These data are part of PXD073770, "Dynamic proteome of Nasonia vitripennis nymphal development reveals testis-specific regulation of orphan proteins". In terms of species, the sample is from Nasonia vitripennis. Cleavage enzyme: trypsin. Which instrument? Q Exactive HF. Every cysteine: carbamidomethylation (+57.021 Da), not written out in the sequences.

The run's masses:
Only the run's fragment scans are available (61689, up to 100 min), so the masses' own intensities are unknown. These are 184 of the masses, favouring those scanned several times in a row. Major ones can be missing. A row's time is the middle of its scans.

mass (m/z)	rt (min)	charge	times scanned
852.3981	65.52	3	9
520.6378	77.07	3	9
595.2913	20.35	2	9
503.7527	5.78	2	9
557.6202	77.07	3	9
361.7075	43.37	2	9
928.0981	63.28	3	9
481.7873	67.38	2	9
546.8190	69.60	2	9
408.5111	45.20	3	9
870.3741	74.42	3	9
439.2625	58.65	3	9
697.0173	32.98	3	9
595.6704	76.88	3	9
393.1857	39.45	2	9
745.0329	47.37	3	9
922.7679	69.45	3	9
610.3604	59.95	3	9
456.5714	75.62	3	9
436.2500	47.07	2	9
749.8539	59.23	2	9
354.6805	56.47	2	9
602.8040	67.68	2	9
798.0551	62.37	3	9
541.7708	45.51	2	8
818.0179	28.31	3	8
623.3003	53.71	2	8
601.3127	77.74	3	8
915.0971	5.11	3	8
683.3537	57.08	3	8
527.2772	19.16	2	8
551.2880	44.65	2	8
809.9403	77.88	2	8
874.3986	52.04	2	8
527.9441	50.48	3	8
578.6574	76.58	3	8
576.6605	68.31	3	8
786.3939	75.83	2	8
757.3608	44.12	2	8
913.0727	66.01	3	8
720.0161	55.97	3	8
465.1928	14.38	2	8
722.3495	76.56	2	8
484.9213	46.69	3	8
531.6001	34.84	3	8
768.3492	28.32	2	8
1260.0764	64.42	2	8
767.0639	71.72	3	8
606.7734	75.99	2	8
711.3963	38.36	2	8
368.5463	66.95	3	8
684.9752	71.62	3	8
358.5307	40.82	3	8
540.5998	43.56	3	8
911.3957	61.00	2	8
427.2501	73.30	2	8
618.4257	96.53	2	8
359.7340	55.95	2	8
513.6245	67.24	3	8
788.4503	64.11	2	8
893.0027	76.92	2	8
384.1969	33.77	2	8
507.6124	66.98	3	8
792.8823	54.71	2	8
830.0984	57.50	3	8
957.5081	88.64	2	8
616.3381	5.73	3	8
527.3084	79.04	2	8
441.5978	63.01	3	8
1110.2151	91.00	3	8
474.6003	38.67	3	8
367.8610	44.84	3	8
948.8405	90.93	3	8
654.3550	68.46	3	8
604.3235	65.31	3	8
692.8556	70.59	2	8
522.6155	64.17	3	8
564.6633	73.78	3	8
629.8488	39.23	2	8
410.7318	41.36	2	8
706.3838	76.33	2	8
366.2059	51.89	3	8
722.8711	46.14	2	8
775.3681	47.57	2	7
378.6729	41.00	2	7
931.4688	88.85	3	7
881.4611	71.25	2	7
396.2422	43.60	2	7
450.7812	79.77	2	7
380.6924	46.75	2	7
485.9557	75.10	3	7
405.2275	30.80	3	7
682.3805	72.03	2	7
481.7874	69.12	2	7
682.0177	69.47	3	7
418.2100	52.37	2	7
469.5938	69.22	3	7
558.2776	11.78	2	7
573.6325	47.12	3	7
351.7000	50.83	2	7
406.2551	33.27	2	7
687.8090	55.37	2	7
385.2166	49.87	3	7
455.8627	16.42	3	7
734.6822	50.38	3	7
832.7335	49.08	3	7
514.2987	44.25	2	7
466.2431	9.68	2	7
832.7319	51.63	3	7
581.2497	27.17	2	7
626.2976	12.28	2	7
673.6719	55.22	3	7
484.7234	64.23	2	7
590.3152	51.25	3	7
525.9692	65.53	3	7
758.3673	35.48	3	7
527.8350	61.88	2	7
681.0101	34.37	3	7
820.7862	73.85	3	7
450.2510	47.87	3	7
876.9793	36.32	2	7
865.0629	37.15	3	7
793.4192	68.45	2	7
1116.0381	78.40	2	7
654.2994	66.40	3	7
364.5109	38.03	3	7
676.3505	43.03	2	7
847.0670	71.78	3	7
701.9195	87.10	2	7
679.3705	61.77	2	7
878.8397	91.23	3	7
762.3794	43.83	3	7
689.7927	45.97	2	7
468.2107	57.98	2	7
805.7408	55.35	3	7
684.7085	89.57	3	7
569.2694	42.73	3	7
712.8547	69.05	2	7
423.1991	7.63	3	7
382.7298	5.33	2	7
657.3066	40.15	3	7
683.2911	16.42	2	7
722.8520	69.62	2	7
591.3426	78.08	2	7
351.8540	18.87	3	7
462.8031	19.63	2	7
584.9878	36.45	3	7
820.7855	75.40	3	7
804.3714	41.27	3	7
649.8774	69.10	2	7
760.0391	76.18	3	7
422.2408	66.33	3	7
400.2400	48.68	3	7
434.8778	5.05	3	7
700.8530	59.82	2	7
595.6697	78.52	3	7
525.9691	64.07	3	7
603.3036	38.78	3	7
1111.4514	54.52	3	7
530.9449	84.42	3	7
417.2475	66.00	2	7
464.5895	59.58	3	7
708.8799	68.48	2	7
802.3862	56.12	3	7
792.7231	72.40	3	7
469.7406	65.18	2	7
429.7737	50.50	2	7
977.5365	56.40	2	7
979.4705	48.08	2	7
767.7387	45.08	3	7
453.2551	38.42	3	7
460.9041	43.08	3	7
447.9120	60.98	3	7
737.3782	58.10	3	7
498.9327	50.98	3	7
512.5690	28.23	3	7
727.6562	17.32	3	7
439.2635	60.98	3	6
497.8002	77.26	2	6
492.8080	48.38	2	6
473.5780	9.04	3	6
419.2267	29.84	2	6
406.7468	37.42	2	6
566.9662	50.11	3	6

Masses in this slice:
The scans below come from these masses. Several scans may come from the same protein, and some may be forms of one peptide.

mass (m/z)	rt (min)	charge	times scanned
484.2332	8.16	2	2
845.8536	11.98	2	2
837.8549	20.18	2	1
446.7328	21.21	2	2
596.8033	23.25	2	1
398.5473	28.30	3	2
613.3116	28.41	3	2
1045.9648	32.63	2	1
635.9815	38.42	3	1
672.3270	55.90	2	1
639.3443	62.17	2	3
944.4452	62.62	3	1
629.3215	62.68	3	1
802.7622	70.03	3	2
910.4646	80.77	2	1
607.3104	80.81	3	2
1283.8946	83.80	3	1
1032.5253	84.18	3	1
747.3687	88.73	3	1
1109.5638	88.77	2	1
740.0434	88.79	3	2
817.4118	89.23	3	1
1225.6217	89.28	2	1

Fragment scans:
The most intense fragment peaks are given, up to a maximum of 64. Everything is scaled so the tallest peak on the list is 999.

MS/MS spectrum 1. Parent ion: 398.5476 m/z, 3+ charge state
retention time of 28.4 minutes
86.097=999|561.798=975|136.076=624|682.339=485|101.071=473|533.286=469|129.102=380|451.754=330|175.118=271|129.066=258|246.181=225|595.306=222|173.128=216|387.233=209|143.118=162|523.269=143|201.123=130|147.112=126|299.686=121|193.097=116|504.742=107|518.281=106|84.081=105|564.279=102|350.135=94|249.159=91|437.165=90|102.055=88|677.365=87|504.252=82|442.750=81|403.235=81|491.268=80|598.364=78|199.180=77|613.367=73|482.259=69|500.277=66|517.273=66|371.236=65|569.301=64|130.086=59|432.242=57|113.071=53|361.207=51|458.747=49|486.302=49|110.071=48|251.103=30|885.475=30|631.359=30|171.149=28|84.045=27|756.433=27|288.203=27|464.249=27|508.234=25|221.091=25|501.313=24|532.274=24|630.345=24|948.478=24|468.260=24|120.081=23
Peaks accounted for: 175.118 y1; 387.233 y6 2+; 451.754 y7 2+; 533.286 y8 2+; 561.798 y9 2+; 129.066 b2; 756.433 y6-NH3; 885.475 y7-NH3; 442.750 y7-H2O 2+; 101.071 a2; 193.097 int GY-CO; 221.091 int GY; 350.135 int GYE; 84.045 imm(E-H2O); 86.097 imm(L/I); 102.055 imm(E); 136.076 imm(Y)
Rank 1: AGYETIRVER
Chance of being right: 99%
Other candidates: none in contention
Protein: Fascin-like domain-containing protein (100120455, A0A7M7G902)

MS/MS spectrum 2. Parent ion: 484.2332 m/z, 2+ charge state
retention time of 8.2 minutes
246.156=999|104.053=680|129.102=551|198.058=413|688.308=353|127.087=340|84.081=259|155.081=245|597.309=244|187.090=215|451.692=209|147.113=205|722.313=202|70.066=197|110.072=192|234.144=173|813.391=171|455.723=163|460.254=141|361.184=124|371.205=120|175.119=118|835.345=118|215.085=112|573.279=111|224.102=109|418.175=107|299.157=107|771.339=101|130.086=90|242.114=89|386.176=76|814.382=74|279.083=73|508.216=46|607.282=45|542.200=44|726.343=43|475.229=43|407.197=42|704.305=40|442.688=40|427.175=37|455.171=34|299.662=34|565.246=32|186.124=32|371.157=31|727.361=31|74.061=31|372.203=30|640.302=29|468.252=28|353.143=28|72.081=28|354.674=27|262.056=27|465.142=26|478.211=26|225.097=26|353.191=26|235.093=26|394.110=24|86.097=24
Peaks accounted for: 175.119 y1; 246.156 y2; 361.184 y3; 460.254 y4; 597.309 y5; 299.157 y5 2+; 726.343 y6; 813.391 y7; 407.197 y7 2+; 455.723 y8 2+; 155.081 b2; 242.114 b3; 371.157 b4; 508.216 b5; 607.282 b6; 722.313 b7; 354.674 y6-H2O 2+; 224.102 b3-H2O; 353.143 b4-H2O; 704.305 b7-H2O; 127.087 a2; 475.229 precursor-H2O 2+; 70.066 imm(P); 72.081 imm(V); 110.072 imm(H)
Rank 1: GPSEHVDAR
Chance of being right: 99%
Other candidates: none in contention
Protein: Fascin-like domain-containing protein (100120455, A0A7M7G902)
Probably mixed in: MM(ox)DAMHSK (2+, m/z 483.70): 147.113 y1; 234.144 y2; 279.083 b2; 371.205 y3; 394.110 b3; 573.279 y5; 688.308 y6; 835.345 y7

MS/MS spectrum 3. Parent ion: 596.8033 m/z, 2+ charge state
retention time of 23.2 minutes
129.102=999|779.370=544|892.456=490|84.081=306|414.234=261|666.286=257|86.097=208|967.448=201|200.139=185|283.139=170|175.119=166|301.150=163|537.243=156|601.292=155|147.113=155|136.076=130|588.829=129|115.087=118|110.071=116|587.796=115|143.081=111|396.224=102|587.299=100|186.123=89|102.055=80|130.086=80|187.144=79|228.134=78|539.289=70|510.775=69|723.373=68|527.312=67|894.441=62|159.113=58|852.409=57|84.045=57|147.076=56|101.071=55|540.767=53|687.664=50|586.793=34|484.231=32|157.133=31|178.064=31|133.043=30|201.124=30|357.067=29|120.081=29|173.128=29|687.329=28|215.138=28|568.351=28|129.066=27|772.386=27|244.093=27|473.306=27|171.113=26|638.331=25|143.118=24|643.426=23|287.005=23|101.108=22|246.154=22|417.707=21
Peaks accounted for: 175.119 y1; 537.243 y4; 666.286 y5; 779.370 y6; 892.456 y7; 510.775 y8 2+; 539.289 y9 2+; 301.150 b3; 414.234 b4; 527.312 b5; 283.139 b3-H2O; 396.224 b4-H2O; 587.796 precursor-H2O 2+; 84.045 imm(E-H2O); 84.081 imm(K-NH3); 86.097 imm(L/I); 101.108 imm(K); 102.055 imm(E); 133.043 imm(C(cam))
Rank 1: DGKLLETCTR
Chance of being right: 99%
Other candidates: none in contention
Protein: Fascin-like domain-containing protein (100120455, A0A7M7G902)

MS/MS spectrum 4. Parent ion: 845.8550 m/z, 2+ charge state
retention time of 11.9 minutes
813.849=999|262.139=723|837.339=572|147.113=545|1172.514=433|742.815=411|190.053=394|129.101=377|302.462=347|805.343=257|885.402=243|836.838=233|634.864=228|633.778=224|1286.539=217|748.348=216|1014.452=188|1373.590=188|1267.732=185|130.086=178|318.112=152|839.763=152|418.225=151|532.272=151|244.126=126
Peaks accounted for: 147.113 y1; 262.139 y2; 418.225 y4; 532.272 y5; 748.348 y7; 885.402 y8; 1014.452 y9; 1172.514 y11; 1373.590 y13; 190.053 b1; 318.112 b2; 129.101 y1-H2O; 130.086 y1-NH3; 244.126 y2-H2O; 742.815 y14-NH3 2+; 813.849 precursor-CH4SO 2+; 836.838 precursor-H2O 2+; 837.339 precursor-NH3 2+
Rank 1: (ac)-M(ox)QSNGTEHSENGVDK
Chance of being right: 99%
Other candidates: none in contention
Protein: Fascin-like domain-containing protein (100120455, A0A7M7G902)

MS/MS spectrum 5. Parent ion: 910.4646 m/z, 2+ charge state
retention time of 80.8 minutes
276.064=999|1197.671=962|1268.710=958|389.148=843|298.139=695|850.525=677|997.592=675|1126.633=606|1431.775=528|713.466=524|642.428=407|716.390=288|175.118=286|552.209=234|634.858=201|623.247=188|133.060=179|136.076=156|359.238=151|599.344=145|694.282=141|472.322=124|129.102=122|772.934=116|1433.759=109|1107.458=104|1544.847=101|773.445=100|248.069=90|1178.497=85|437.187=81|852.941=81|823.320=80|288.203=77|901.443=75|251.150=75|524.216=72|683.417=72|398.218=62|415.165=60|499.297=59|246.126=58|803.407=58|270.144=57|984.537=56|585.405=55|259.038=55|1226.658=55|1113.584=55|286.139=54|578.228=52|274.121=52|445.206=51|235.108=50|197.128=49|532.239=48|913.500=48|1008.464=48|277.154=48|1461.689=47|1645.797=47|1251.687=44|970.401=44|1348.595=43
Peaks accounted for: 175.118 y1; 288.203 y2; 359.238 y3; 472.322 y4; 585.405 y5; 642.428 y6; 713.466 y7; 850.525 y8; 997.592 y9; 499.297 y9 2+; 1126.633 y10; 1197.671 y11; 599.344 y11 2+; 1268.710 y12; 634.858 y12 2+; 1431.775 y13; 716.390 y13 2+; 1544.847 y14; 772.934 y14 2+; 852.941 y15 2+; 276.064 b2; 389.148 b3; 552.209 b4; 623.247 b5; 694.282 b6; 823.320 b7; 970.401 b8; 1107.458 b9; 1178.497 b10; 1348.595 b12; 1461.689 b13; 1645.797 b15; 1251.687 y12-NH3; 248.069 a2; 524.216 a4; 901.443 precursor-H2O 2+; 235.108 int YA; 246.126 int CL-CO; 274.121 int CL; 277.154 int LY; 437.187 int CLY; 136.076 imm(Y)
Rank 1: DCLYAAEFHAGLLALR
Chance of being right: 99%
Other candidates: none in contention
Protein: Fascin-like domain-containing protein (100120455, A0A7M7G902)

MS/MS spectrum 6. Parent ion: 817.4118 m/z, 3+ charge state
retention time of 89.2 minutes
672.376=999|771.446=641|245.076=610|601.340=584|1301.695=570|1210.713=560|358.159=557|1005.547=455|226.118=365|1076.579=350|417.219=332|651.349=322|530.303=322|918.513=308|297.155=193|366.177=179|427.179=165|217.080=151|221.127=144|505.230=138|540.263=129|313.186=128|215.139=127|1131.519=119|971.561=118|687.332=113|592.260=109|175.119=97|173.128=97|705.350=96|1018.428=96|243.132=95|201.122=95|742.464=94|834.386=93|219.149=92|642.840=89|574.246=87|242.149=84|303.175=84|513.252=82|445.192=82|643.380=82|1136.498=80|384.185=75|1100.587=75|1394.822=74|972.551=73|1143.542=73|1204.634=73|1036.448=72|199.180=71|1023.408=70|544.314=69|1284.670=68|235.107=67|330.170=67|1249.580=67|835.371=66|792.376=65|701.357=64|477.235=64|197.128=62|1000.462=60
Peaks accounted for: 175.119 y1; 303.175 y2; 417.219 y3; 530.303 y4; 601.340 y5; 672.376 y6; 771.446 y7; 918.513 y8; 1005.547 y9; 1076.579 y10; 1204.634 y11; 1301.695 y12; 651.349 y12 2+; 245.076 b2; 358.159 b3; 505.230 b4; 592.260 b5; 705.350 b6; 834.386 b7; 1036.448 b9; 1284.670 y12-NH3; 642.840 y12-NH3 2+; 574.246 b5-H2O; 687.332 b6-H2O; 1018.428 b9-H2O; 1131.519 b10-H2O; 217.080 a2; 477.235 a4; 173.128 int SL-CO; 201.122 int SL; 215.139 int EL-CO; 226.118 int PQ; 235.107 int FS; 242.149 int VAA; 243.132 int EL; 297.155 int PQA; 384.185 int PQAS; 445.192 int SLED
Rank 1: DELFSLEDSLPQASFVAALNQR
Chance of being right: 99%
Other candidates: none in contention
Protein: Fascin-like domain-containing protein (100120455, A0A7M7G902)

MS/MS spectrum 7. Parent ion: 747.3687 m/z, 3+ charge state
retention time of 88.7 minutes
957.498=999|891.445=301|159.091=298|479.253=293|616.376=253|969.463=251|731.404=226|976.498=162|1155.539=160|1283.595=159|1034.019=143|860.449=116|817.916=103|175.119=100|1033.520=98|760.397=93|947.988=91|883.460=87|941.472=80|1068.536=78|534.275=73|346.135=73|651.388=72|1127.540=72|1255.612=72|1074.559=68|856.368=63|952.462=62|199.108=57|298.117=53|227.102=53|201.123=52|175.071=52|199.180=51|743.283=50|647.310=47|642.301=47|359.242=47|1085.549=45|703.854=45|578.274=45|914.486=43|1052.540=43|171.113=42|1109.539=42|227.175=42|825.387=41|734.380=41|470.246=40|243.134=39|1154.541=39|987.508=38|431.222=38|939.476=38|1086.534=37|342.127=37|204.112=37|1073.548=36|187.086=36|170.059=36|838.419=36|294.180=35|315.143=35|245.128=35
Peaks accounted for: -
Rank 1: none found

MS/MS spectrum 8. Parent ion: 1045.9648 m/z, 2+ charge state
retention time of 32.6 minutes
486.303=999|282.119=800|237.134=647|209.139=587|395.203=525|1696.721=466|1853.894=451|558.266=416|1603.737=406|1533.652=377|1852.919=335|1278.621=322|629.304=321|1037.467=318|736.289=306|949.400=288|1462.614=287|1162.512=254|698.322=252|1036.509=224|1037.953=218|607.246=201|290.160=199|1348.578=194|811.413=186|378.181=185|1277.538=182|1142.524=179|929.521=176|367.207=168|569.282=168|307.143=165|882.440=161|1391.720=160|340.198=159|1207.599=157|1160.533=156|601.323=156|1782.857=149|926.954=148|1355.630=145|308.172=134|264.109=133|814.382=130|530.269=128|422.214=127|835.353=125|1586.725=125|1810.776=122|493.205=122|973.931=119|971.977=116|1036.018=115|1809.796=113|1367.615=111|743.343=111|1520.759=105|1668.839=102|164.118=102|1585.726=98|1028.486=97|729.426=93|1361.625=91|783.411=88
Peaks accounted for: 307.143 y2; 378.181 y3; 493.205 y4; 607.246 y5; 736.289 y6; 835.353 y7; 949.400 y8; 1162.512 y10; 1277.538 y11; 1348.578 y12; 1462.614 y13; 1533.652 y14; 1696.721 y15; 1809.796 y16; 973.931 y17 2+; 282.119 b3; 395.203 b4; 558.266 b5; 629.304 b6; 743.343 b7; 814.382 b8; 1142.524 b11; 1355.630 b13; 264.109 b3-H2O; 367.207 a4; 530.269 a5
Rank 1: SGHLYANADNVNVENDACK
Chance of being right: 99%
Other candidates: none in contention
Protein: Fascin-like domain-containing protein (100120455, A0A7M7G902)
Probably mixed in: HVANFEIAYDAEKDPNKK (2+, m/z 1045.02): 237.134 b2; 308.172 b3; 422.214 b4; 486.303 y4; 569.282 b5; 698.322 b6; 729.426 y6; 811.413 b7; 882.440 b8; 1160.533 b10; 1207.599 y10; 1278.621 y11; 1391.720 y12; 1520.759 y13; 1603.737 b14

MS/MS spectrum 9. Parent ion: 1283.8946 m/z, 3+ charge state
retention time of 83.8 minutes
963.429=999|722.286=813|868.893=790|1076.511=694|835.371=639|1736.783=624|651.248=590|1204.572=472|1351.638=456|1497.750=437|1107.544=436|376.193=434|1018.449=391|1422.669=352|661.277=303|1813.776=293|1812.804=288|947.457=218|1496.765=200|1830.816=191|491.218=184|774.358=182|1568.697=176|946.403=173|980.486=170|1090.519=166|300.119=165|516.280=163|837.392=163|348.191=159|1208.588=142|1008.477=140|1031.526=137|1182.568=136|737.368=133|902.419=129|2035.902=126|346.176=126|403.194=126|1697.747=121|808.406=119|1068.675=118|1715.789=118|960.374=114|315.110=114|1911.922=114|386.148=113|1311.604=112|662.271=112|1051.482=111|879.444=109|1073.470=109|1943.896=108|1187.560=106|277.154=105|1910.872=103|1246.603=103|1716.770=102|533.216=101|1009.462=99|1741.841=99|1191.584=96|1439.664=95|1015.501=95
Peaks accounted for: 376.193 y4; 491.218 y5; 651.248 y6; 722.286 y7; 835.371 y8; 963.429 y9; 1076.511 y10; 1204.572 y11; 1351.638 y12; 1422.669 y13; 1736.783 y16; 868.893 y16 2+; 2035.902 y19; 1018.449 y19 2+; 277.154 b2; 348.191 b3; 1008.477 b9; 1107.544 b10; 1208.588 b11; 1568.697 b14; 1697.747 b15; 946.403 y9-NH3; 1090.519 b10-NH3; 980.486 a9; 300.119 int DPS; 315.110 int PGC; 386.148 int PGCA; 533.216 int PGCAF; 661.277 int PGCAFQ
Rank 1: YLAVDQFGNVTCEAEDPSDPGCAFQIQLACDGSGR picked at isotope +2
Chance of being right: 99%
Other candidates: none in contention
Protein: Fascin-like domain-containing protein (100120455, A0A7M7G902)

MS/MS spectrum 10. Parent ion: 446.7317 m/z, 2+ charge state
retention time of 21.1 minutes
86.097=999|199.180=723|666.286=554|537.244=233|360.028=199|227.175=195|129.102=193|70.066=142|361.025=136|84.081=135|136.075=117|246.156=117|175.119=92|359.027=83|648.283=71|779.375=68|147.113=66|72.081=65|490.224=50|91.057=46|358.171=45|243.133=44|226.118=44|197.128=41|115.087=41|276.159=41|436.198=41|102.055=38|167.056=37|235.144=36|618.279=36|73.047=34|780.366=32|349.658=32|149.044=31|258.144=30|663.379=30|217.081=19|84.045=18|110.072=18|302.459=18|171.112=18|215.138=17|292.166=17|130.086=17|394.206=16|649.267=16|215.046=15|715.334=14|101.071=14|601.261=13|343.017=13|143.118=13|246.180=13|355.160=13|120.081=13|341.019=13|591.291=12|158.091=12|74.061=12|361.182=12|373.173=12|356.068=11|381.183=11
Relative to scan 3, the neutral mass is about 300.14 Da lighter. Recurring here: that scan's y1, y4, y5 and y6. Moved by the same mass: that scan's b5 to 227.175 (b2 here).
Peaks accounted for: 175.119 y1; 436.198 y3; 537.244 y4; 666.286 y5; 779.375 y6; 227.175 b2; 158.091 y1-NH3; 648.283 y5-H2O; 649.267 y5-NH3; 381.183 y6-H2O 2+; 199.180 a2; 215.138 int LE-CO; 243.133 int LE; 74.061 imm(T); 84.045 imm(E-H2O); 86.097 imm(L/I); 102.055 imm(E)
Rank 1: LLETCTR
Chance of being right: 99%
Other candidates: none in contention
Protein: Fascin-like domain-containing protein (100120455, A0A7M7G902)

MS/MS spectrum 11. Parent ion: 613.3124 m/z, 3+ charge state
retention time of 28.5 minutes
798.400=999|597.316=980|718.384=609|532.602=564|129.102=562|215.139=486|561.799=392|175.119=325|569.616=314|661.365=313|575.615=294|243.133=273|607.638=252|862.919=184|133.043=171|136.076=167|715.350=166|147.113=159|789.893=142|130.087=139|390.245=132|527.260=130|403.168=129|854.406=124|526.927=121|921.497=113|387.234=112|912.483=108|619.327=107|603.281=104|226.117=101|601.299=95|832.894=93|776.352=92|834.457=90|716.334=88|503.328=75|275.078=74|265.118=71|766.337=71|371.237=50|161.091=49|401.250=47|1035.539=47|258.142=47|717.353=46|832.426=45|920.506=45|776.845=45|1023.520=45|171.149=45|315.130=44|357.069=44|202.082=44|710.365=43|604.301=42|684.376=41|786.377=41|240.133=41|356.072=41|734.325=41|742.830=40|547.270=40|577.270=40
Compared with scan 1, the neutral mass is about 644.29 Da heavier. Recurring here: scan 1's y1, y6 2+ and y9 2+.
Peaks accounted for: 175.119 y1; 387.234 y6 2+; 561.799 y9 2+; 597.316 y10 2+; 661.365 y11 2+; 718.384 y12 2+; 798.400 y13 2+; 532.602 y13 3+; 862.919 y14 2+; 575.615 y14 3+; 243.133 b2; 403.168 b3; 716.334 b6; 789.893 y13-NH3 2+; 854.406 y14-NH3 2+; 215.139 a2; 607.638 precursor-NH3 3+; 275.078 int CN; 371.237 int TIR; 133.043 imm(C(cam)); 136.076 imm(Y)
Rank 1: LECNKAGYETIRVER
Chance of being right: 99%
Other candidates: none in contention
Protein: Fascin-like domain-containing protein (100120455, A0A7M7G902)

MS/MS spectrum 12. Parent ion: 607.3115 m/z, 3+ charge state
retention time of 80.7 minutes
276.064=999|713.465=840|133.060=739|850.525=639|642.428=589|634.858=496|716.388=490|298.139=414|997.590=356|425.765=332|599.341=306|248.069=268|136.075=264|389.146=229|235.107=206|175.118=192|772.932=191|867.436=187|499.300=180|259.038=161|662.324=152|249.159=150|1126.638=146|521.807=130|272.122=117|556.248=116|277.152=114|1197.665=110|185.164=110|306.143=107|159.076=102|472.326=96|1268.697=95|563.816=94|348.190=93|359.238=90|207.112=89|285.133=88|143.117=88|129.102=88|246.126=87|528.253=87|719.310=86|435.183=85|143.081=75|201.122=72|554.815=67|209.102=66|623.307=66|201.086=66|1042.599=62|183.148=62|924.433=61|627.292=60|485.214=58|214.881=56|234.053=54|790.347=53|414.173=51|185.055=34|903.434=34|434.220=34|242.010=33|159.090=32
Same neutral mass as scan 5, at another charge and at about the same time. The peaks in common include scan 5's y9 2+, y10, y11, y11 2+, y12, y12 2+, y13 2+ and y14 2+.
Peaks accounted for: 175.118 y1; 359.238 y3; 472.326 y4; 642.428 y6; 713.465 y7; 850.525 y8; 425.765 y8 2+; 997.590 y9; 499.300 y9 2+; 1126.638 y10; 563.816 y10 2+; 1197.665 y11; 599.341 y11 2+; 1268.697 y12; 634.858 y12 2+; 716.388 y13 2+; 772.932 y14 2+; 276.064 b2; 389.146 b3; 554.815 y10-H2O 2+; 248.069 a2; 143.081 int AA; 201.086 int AE; 207.112 int YA-CO; 209.102 int HA; 235.107 int YA; 249.159 int LY-CO; 272.122 int AAE; 277.152 int LY; 285.133 int FH; 306.143 int YAA; 348.190 int LYA; 414.173 int EFH; 435.183 int YAAE; 485.214 int AEFH; 136.075 imm(Y)
Rank 1: DCLYAAEFHAGLLALR
Chance of being right: 99%
Other candidates: none in contention
Protein: Fascin-like domain-containing protein (100120455, A0A7M7G902)

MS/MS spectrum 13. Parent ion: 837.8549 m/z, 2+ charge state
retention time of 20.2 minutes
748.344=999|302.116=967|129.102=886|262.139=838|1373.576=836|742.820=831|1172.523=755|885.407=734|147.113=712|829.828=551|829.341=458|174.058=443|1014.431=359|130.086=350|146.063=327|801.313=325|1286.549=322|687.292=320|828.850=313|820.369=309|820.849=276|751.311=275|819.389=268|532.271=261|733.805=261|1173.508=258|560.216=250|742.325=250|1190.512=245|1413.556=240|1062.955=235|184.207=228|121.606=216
Relative to scan 4, the neutral mass is about 16.00 Da lighter. The peaks in common include that scan's y1, y2, y5, y7, y8, y9, y11 and y13. Shifted by that mass: that scan's b1 to 174.058, b2 to 302.116.
Peaks accounted for: 147.113 y1; 262.139 y2; 532.271 y5; 748.344 y7; 885.407 y8; 1014.431 y9; 1172.523 y11; 1286.549 y12; 1373.576 y13; 687.292 y13 2+; 174.058 b1; 302.116 b2; 560.216 b5; 1413.556 b13; 129.102 y1-H2O; 130.086 y1-NH3; 742.325 y14-H2O 2+; 742.820 y14-NH3 2+; 146.063 a1; 828.850 precursor-H2O 2+; 829.341 precursor-NH3 2+
Rank 1: (ac)-MQSNGTEHSENGVDK
Chance of being right: 99%
Other candidates: none in contention
Protein: Fascin-like domain-containing protein (100120455, A0A7M7G902)

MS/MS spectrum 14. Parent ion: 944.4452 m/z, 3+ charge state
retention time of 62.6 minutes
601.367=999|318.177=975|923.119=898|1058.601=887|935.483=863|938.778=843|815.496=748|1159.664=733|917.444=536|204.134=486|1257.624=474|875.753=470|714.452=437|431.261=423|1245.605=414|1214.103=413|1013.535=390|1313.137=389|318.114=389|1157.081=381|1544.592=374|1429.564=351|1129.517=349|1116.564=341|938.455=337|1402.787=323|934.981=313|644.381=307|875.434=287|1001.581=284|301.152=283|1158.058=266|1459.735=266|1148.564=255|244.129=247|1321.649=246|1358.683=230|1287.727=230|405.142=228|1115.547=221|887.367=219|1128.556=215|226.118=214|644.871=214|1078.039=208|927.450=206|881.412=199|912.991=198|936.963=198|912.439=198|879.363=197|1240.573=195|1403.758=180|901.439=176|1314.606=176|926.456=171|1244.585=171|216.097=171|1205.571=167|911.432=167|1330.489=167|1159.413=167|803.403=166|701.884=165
Against scan 4, this peptide measures about 1140.62 Da heavier. The peaks in common include that scan's b2. Moved by the same mass: scan 4's y1 to 1287.727 (y12 here), y2 to 1402.787 (y13 here).
Peaks accounted for: 204.134 y2; 318.177 y3; 431.261 y4; 601.367 y6; 714.452 y7; 815.496 y8; 1001.581 y9; 1058.601 y10; 1159.664 y11; 1287.727 y12; 644.381 y12 2+; 1402.787 y13; 701.884 y13 2+; 1013.535 y19 2+; 1078.039 y20 2+; 1128.556 y21 2+; 1157.081 y22 2+; 1214.103 y23 2+; 1257.624 y24 2+; 1321.649 y25 2+; 318.114 b2; 405.142 b3; 1159.413 b10; 1330.489 b12; 1429.564 b13; 1544.592 b14; 887.367 b16 2+; 1314.606 b24 2+; 301.152 y3-NH3; 1148.564 y22-NH3 2+; 1205.571 y23-NH3 2+; 1313.137 y25-NH3 2+; 879.363 b8-CH4SO; 923.119 precursor-CH4SO 3+; 938.455 precursor-H2O 3+; 938.778 precursor-NH3 3+; 216.097 int QS; 244.129 int DK
Rank 1: (ac)-M(ox)QSNGTEHSENGVDKTGWTIGLINGK
Chance of being right: 99%
Other candidates: none in contention
Protein: Fascin-like domain-containing protein (100120455, A0A7M7G902)

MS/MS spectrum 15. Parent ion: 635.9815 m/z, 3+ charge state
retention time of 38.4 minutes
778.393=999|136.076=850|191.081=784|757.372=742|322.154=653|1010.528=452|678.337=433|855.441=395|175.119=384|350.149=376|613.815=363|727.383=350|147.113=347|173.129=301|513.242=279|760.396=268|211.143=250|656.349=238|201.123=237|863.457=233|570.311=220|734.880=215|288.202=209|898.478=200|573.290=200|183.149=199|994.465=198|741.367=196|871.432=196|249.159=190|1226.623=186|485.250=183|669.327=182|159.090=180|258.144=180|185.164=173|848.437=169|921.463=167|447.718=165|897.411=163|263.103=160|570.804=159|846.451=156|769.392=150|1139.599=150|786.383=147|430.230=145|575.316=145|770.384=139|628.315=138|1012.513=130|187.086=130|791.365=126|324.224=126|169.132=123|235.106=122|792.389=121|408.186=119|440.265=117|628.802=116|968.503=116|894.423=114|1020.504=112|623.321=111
Peaks accounted for: 175.119 y1; 656.349 y5; 727.383 y6; 855.441 y7; 1139.599 y11; 1226.623 y12; 613.815 y12 2+; 678.337 y13 2+; 734.880 y14 2+; 778.393 y15 2+; 871.432 y16 2+; 350.149 b2; 669.327 y13-H2O 2+; 769.392 y15-H2O 2+; 322.154 a2; 173.129 int SL-CO; 201.123 int SL; 136.076 imm(Y); 159.090 imm(W)
Rank 1: YWSLESGGGIQASEHKR picked at isotope +1
Chance of being right: 99%
Other candidates: none in contention
Protein: Fascin-like domain-containing protein (100120455, A0A7M7G902)

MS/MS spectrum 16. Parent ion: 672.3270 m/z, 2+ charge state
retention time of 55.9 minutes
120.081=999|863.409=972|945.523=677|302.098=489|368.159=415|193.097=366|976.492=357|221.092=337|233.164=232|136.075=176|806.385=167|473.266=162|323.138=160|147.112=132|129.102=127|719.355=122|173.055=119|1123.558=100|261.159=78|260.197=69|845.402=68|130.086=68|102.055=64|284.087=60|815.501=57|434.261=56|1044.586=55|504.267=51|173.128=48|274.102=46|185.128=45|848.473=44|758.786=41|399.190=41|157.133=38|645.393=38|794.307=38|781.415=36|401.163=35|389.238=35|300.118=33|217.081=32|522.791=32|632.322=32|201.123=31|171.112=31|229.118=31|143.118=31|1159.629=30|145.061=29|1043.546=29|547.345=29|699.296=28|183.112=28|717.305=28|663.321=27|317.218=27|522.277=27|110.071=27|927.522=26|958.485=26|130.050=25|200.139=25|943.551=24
Peaks accounted for: 147.112 y1; 260.197 y2; 389.238 y3; 504.267 y4; 632.322 y5; 719.355 y6; 806.385 y7; 863.409 y8; 976.492 y9; 1123.558 y10; 221.092 b2; 368.159 b3; 129.102 y1-H2O; 130.086 y1-NH3; 845.402 y8-H2O; 958.485 y9-H2O; 193.097 a2; 663.321 precursor-H2O 2+; 143.118 int LG-CO; 145.061 int GS; 171.112 int LG; 233.164 int FL-CO; 261.159 int FL; 102.055 imm(E); 120.081 imm(F); 136.075 imm(Y)
Rank 1: GYFLGSSQDELK
Chance of being right: 99%
Other candidates: none in contention
Protein: Fascin-like domain-containing protein (100120455, A0A7M7G902)

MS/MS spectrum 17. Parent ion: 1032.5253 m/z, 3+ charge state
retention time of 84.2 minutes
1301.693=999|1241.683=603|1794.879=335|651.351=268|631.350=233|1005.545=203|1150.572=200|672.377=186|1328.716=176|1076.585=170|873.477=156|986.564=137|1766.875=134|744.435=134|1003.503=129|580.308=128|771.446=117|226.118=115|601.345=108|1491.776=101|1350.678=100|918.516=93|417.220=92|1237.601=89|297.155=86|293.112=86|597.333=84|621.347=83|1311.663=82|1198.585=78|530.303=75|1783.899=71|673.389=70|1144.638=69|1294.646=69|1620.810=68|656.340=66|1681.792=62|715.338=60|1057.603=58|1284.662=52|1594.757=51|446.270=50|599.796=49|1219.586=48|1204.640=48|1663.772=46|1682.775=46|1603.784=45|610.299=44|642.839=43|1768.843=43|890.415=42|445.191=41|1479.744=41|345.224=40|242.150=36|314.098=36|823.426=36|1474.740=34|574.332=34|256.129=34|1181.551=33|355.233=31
Against scan 6, this peptide measures about 645.34 Da heavier. Recurring here: scan 6's y6, y7, y8, y9, y10, y11, y12 and y12 2+. Moved by the same mass: scan 6's b2 to 890.415 (b8 here), b3 to 1003.503 (b9 here), b4 to 1150.572 (b10 here), b5 to 1237.601 (b11 here), b6 to 1350.678 (b12 here).
Peaks accounted for: 417.220 y3; 530.303 y4; 601.345 y5; 672.377 y6; 771.446 y7; 918.516 y8; 1005.545 y9; 1076.585 y10; 1204.640 y11; 1301.693 y12; 651.351 y12 2+; 890.415 b8; 1003.503 b9; 1150.572 b10; 1237.601 b11; 1350.678 b12; 1594.757 b14; 1681.792 b15; 1794.879 b16; 1284.662 y12-NH3; 642.839 y12-NH3 2+; 1294.646 y23-H2O 2+; 1219.586 b11-H2O; 610.299 b11-H2O 2+; 1663.772 b15-H2O; 1766.875 a16; 226.118 int PQ; 242.150 int VAA; 297.155 int PQA; 355.233 int VAAL; 445.191 int SLED
Rank 1: STTVTRDELFSLEDSLPQASFVAALNQR
Chance of being right: 99%
Other candidates: none in contention
Protein: Fascin-like domain-containing protein (100120455, A0A7M7G902)

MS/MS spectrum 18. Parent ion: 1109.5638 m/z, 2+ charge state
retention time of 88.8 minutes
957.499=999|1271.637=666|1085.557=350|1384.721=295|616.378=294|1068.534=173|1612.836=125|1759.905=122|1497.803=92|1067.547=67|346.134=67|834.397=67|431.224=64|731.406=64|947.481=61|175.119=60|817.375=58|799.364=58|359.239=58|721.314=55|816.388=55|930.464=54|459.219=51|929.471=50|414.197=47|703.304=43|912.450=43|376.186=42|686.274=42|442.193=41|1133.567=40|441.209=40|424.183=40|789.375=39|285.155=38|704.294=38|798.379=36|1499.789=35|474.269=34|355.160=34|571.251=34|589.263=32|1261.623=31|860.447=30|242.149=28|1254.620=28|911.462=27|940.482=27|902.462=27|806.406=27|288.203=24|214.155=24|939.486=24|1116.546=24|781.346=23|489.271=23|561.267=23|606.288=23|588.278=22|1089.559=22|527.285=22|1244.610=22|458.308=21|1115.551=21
Peaks accounted for: 175.119 y1; 288.203 y2; 359.239 y3; 458.308 y4; 616.378 y6; 731.406 y7; 860.447 y8; 957.499 y9; 1085.557 y10; 1271.637 y11; 1384.721 y12; 1497.803 y13; 1612.836 y14; 1759.905 y15; 346.134 b4; 459.219 b5; 606.288 b6; 721.314 b7; 834.397 b8; 947.481 b9; 1133.567 b10; 1261.623 b11; 939.486 y9-H2O; 1067.547 y10-H2O; 1068.534 y10-NH3; 1254.620 y11-NH3; 441.209 b5-H2O; 442.193 b5-NH3; 588.278 b6-H2O; 589.263 b6-NH3; 703.304 b7-H2O; 704.294 b7-NH3; 816.388 b8-H2O; 817.375 b8-NH3; 929.471 b9-H2O; 930.464 b9-NH3; 1115.551 b10-H2O; 431.224 a5; 806.406 a8; 285.155 int NGL; 355.160 int QPE; 376.186 int LFD; 489.271 int LFDL; 940.482 y9-H2O 13C; 1116.546 b10-H2O 13C
Rank 1: SSNGLFDLLWQPEDGTVALR
Chance of being right: 99%
Other candidates: none in contention
Protein: Fascin-like domain-containing protein (100120455, A0A7M7G902)

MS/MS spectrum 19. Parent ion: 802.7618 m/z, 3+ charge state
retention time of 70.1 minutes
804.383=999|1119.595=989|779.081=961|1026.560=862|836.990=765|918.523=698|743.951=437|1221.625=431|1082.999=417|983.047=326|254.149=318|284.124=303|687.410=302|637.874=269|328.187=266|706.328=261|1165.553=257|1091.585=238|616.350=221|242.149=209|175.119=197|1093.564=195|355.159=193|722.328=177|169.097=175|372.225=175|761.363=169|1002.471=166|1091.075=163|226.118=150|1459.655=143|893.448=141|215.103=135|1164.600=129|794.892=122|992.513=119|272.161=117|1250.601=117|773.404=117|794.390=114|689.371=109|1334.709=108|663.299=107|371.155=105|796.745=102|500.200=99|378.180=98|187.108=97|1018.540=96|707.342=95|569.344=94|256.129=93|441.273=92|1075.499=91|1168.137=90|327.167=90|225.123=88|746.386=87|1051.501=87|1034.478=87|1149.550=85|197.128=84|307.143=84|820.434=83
Peaks accounted for: 175.119 y1; 569.344 y10 2+; 637.874 y11 2+; 687.410 y12 2+; 743.951 y13 2+; 836.990 y14 2+; 918.523 y15 2+; 983.047 y16 2+; 1026.560 y17 2+; 1091.075 y18 2+; 1119.595 y19 2+; 779.081 y20 3+; 169.097 b2; 226.118 b3; 355.159 b4; 327.167 a4; 284.124 int PGE; 371.155 int PGES; 500.200 int PGESE; 1091.585 y18 2+ 13C
Rank 1: APGESEYWLVHLAARPQVNLR
Chance of being right: 99%
Other candidates: none in contention
Protein: Fascin-like domain-containing protein (100120455, A0A7M7G902)
Probably mixed in: ATVLGATVNYPFPQK (2+, m/z 803.44): 272.161 b3; 372.225 y3; 893.448 y7; 992.513 y8; 1093.564 y9; 1164.600 y10; 1221.625 y11; 1334.709 y12

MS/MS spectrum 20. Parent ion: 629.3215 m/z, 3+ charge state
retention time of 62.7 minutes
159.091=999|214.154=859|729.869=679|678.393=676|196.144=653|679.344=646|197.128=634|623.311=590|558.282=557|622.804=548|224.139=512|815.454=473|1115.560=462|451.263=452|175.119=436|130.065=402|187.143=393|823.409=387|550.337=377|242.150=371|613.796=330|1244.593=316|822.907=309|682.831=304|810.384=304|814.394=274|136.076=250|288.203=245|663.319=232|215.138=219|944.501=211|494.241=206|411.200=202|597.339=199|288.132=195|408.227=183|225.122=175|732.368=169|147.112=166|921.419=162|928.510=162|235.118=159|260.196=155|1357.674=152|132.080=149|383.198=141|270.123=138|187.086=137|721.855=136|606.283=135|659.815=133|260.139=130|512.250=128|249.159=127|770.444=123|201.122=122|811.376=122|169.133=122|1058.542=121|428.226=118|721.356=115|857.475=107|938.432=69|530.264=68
Peaks accounted for: 175.119 y1; 288.203 y2; 451.263 y3; 550.337 y4; 678.393 y5; 815.454 y6; 408.227 y6 2+; 944.501 y7; 1058.542 y8; 1115.560 y9; 558.282 y9 2+; 1244.593 y10; 622.804 y10 2+; 1357.674 y11; 679.344 y11 2+; 729.869 y12 2+; 822.907 y13 2+; 242.150 b2; 428.226 b3; 613.796 y10-H2O 2+; 721.356 y12-NH3 2+; 814.394 y13-NH3 2+; 224.139 b2-H2O; 225.122 b2-NH3; 411.200 b3-NH3; 512.250 b4-NH3; 659.815 b11-H2O 2+; 214.154 a2; 623.311 precursor-H2O 3+; 187.143 int TL-CO; 197.128 int TL-H2O; 215.138 int TL; 260.139 int WT-CO; 270.123 int WT-H2O; 288.132 int WT; 530.264 int WTLE; 136.076 imm(Y); 159.091 imm(W); 721.855 y12-NH3 2+ 13C; 823.409 y13 2+ 13C
Rank 1: QLWTLEGNEHQVYLR
Chance of being right: 99%
Other candidates: none in contention
Protein: Fascin-like domain-containing protein (100120455, A0A7M7G902)

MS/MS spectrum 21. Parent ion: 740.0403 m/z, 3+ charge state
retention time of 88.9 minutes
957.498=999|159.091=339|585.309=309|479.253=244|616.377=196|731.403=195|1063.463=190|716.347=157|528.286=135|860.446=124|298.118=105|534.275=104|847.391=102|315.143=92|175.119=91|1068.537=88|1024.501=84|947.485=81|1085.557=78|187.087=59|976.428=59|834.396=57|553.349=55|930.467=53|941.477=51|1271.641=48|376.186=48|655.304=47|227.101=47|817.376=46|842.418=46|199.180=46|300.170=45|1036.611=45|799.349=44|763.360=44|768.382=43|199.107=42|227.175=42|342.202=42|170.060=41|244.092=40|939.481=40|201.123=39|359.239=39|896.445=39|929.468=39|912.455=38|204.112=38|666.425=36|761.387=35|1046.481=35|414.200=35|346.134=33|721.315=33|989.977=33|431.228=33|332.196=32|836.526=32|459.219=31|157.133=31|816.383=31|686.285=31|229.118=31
Same neutral mass as scan 18, at another charge and at about the same time. Recurring here: scan 18's y1, y3, y6, y7, y8, y9, y10 and y11.
Peaks accounted for: 175.119 y1; 359.239 y3; 616.377 y6; 731.403 y7; 860.446 y8; 957.498 y9; 479.253 y9 2+; 1085.557 y10; 1271.641 y11; 346.134 b4; 459.219 b5; 721.315 b7; 834.396 b8; 947.485 b9; 939.481 y9-H2O; 1068.537 y10-NH3; 534.275 y10-H2O 2+; 816.383 b8-H2O; 817.376 b8-NH3; 929.468 b9-H2O; 431.228 a5; 199.107 int PE-CO; 199.180 int LL-CO; 201.123 int TV; 227.101 int PE; 227.175 int LL; 229.118 int DL; 300.170 int LW; 315.143 int WQ; 342.202 int DLL; 376.186 int LFD; 159.091 imm(W)
Rank 1: SSNGLFDLLWQPEDGTVALR
Chance of being right: 99%
Other candidates: none in contention
Protein: Fascin-like domain-containing protein (100120455, A0A7M7G902)

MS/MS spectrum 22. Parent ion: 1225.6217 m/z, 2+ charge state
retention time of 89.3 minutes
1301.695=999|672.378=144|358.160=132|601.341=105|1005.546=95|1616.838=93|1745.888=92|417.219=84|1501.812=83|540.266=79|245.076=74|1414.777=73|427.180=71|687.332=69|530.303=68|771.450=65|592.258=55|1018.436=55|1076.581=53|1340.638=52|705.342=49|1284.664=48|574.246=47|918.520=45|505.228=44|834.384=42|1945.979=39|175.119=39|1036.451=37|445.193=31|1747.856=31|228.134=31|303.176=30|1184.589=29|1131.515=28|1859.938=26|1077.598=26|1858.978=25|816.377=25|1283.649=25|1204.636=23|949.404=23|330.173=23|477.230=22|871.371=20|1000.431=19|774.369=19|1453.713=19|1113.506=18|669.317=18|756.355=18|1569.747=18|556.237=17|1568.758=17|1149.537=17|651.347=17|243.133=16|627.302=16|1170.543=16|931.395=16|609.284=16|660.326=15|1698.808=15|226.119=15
Same neutral mass as scan 6, in a different charge state and at about the same time. Shared peaks include scan 6's y6, y7, y8, y9, y10, y11, y12 and y12 2+.
Peaks accounted for: 175.119 y1; 303.176 y2; 417.219 y3; 530.303 y4; 601.341 y5; 672.378 y6; 771.450 y7; 918.520 y8; 1005.546 y9; 1076.581 y10; 1204.636 y11; 1301.695 y12; 651.347 y12 2+; 1414.777 y13; 1501.812 y14; 1616.838 y15; 1745.888 y16; 1858.978 y17; 1945.979 y18; 245.076 b2; 358.160 b3; 505.228 b4; 592.258 b5; 705.342 b6; 834.384 b7; 949.404 b8; 1036.451 b9; 1149.537 b10; 1284.664 y12-NH3; 574.246 b5-H2O; 687.332 b6-H2O; 816.377 b7-H2O; 931.395 b8-H2O; 1018.436 b9-H2O; 1131.515 b10-H2O; 477.230 a4; 226.119 int PQ; 228.134 int LN; 243.133 int EL; 445.193 int SLED
Rank 1: DELFSLEDSLPQASFVAALNQR
Chance of being right: 90%
Other candidates: none in contention
Protein: Fascin-like domain-containing protein (100120455, A0A7M7G902)

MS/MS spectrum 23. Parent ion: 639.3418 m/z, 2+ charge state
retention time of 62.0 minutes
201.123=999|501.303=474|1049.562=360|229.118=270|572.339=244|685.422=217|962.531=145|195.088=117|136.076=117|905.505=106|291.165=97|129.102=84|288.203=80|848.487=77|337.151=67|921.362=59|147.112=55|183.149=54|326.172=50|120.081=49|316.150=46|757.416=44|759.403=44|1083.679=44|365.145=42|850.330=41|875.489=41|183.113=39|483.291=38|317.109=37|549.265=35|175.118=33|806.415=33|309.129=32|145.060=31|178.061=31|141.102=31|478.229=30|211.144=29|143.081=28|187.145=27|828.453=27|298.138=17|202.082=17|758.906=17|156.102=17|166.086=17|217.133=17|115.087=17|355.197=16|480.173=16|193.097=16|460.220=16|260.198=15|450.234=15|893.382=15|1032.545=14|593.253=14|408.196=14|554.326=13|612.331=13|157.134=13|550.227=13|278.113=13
Peaks accounted for: 147.112 y1; 291.165 y3; 501.303 y5; 572.339 y6; 685.422 y7; 848.487 y8; 905.505 y9; 962.531 y10; 1049.562 y11; 229.118 b2; 316.150 b3; 593.253 b6; 129.102 y1-H2O; 483.291 y5-H2O; 554.326 y6-H2O; 298.138 b3-H2O; 201.123 a2; 145.060 int SG; 183.149 int PI-CO; 202.082 int SGG; 211.144 int PI; 278.113 int GGY; 355.197 int PIGS; 365.145 int SGGY; 136.076 imm(Y)
Rank 1: DISGGYLAPIGSK
Chance of being right: 99%
Other candidates: none in contention
Protein: Fascin-like domain-containing protein (100120455, A0A7M7G902)

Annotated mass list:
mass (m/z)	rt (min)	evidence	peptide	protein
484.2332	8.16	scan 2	GPSEHVDAR	Fascin-like domain-containing protein (A0A7M7G902)
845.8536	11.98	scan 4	(ac)-M(ox)QSNGTEHSENGVDK	Fascin-like domain-containing protein (A0A7M7G902)
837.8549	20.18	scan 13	(ac)-MQSNGTEHSENGVDK	Fascin-like domain-containing protein (A0A7M7G902)
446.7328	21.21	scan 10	LLETCTR	Fascin-like domain-containing protein (A0A7M7G902)
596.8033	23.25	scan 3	DGKLLETCTR	Fascin-like domain-containing protein (A0A7M7G902)
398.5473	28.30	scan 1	AGYETIRVER	Fascin-like domain-containing protein (A0A7M7G902)
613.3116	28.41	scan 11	LECNKAGYETIRVER	Fascin-like domain-containing protein (A0A7M7G902)
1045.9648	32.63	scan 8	SGHLYANADNVNVENDACK	Fascin-like domain-containing protein (A0A7M7G902)
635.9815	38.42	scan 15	YWSLESGGGIQASEHKR picked at isotope +1	Fascin-like domain-containing protein (A0A7M7G902)
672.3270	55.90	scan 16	GYFLGSSQDELK	Fascin-like domain-containing protein (A0A7M7G902)
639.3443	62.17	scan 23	DISGGYLAPIGSK	Fascin-like domain-containing protein (A0A7M7G902)
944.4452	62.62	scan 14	(ac)-M(ox)QSNGTEHSENGVDKTGWTIGLINGK	Fascin-like domain-containing protein (A0A7M7G902)
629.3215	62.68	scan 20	QLWTLEGNEHQVYLR	Fascin-like domain-containing protein (A0A7M7G902)
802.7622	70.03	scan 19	APGESEYWLVHLAARPQVNLR	Fascin-like domain-containing protein (A0A7M7G902)
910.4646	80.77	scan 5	DCLYAAEFHAGLLALR	Fascin-like domain-containing protein (A0A7M7G902)
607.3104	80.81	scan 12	DCLYAAEFHAGLLALR	Fascin-like domain-containing protein (A0A7M7G902)
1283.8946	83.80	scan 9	YLAVDQFGNVTCEAEDPSDPGCAFQIQLACDGSGR picked at isotope +2	Fascin-like domain-containing protein (A0A7M7G902)
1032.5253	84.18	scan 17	STTVTRDELFSLEDSLPQASFVAALNQR	Fascin-like domain-containing protein (A0A7M7G902)
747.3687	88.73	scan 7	not assigned	-
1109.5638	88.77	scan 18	SSNGLFDLLWQPEDGTVALR	Fascin-like domain-containing protein (A0A7M7G902)
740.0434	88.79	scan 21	SSNGLFDLLWQPEDGTVALR	Fascin-like domain-containing protein (A0A7M7G902)
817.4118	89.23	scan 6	DELFSLEDSLPQASFVAALNQR	Fascin-like domain-containing protein (A0A7M7G902)
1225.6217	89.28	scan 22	DELFSLEDSLPQASFVAALNQR	Fascin-like domain-containing protein (A0A7M7G902)

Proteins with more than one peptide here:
- Scans 1, 2, 3, 4, 5, 6, 8, 9, 10, 11, 12, 13, 14, 15, 16, 17, 18, 19, 20, 21, 22 and 23: 18 peptides of Fascin-like domain-containing protein (100120455, A0A7M7G902). These scans cover residues 1-26, 50-64, 70-104, 113-124, 129-149, 186-194, 215-253, 260-287, 330-366, 378-396 and 426-440 of its 517 residues.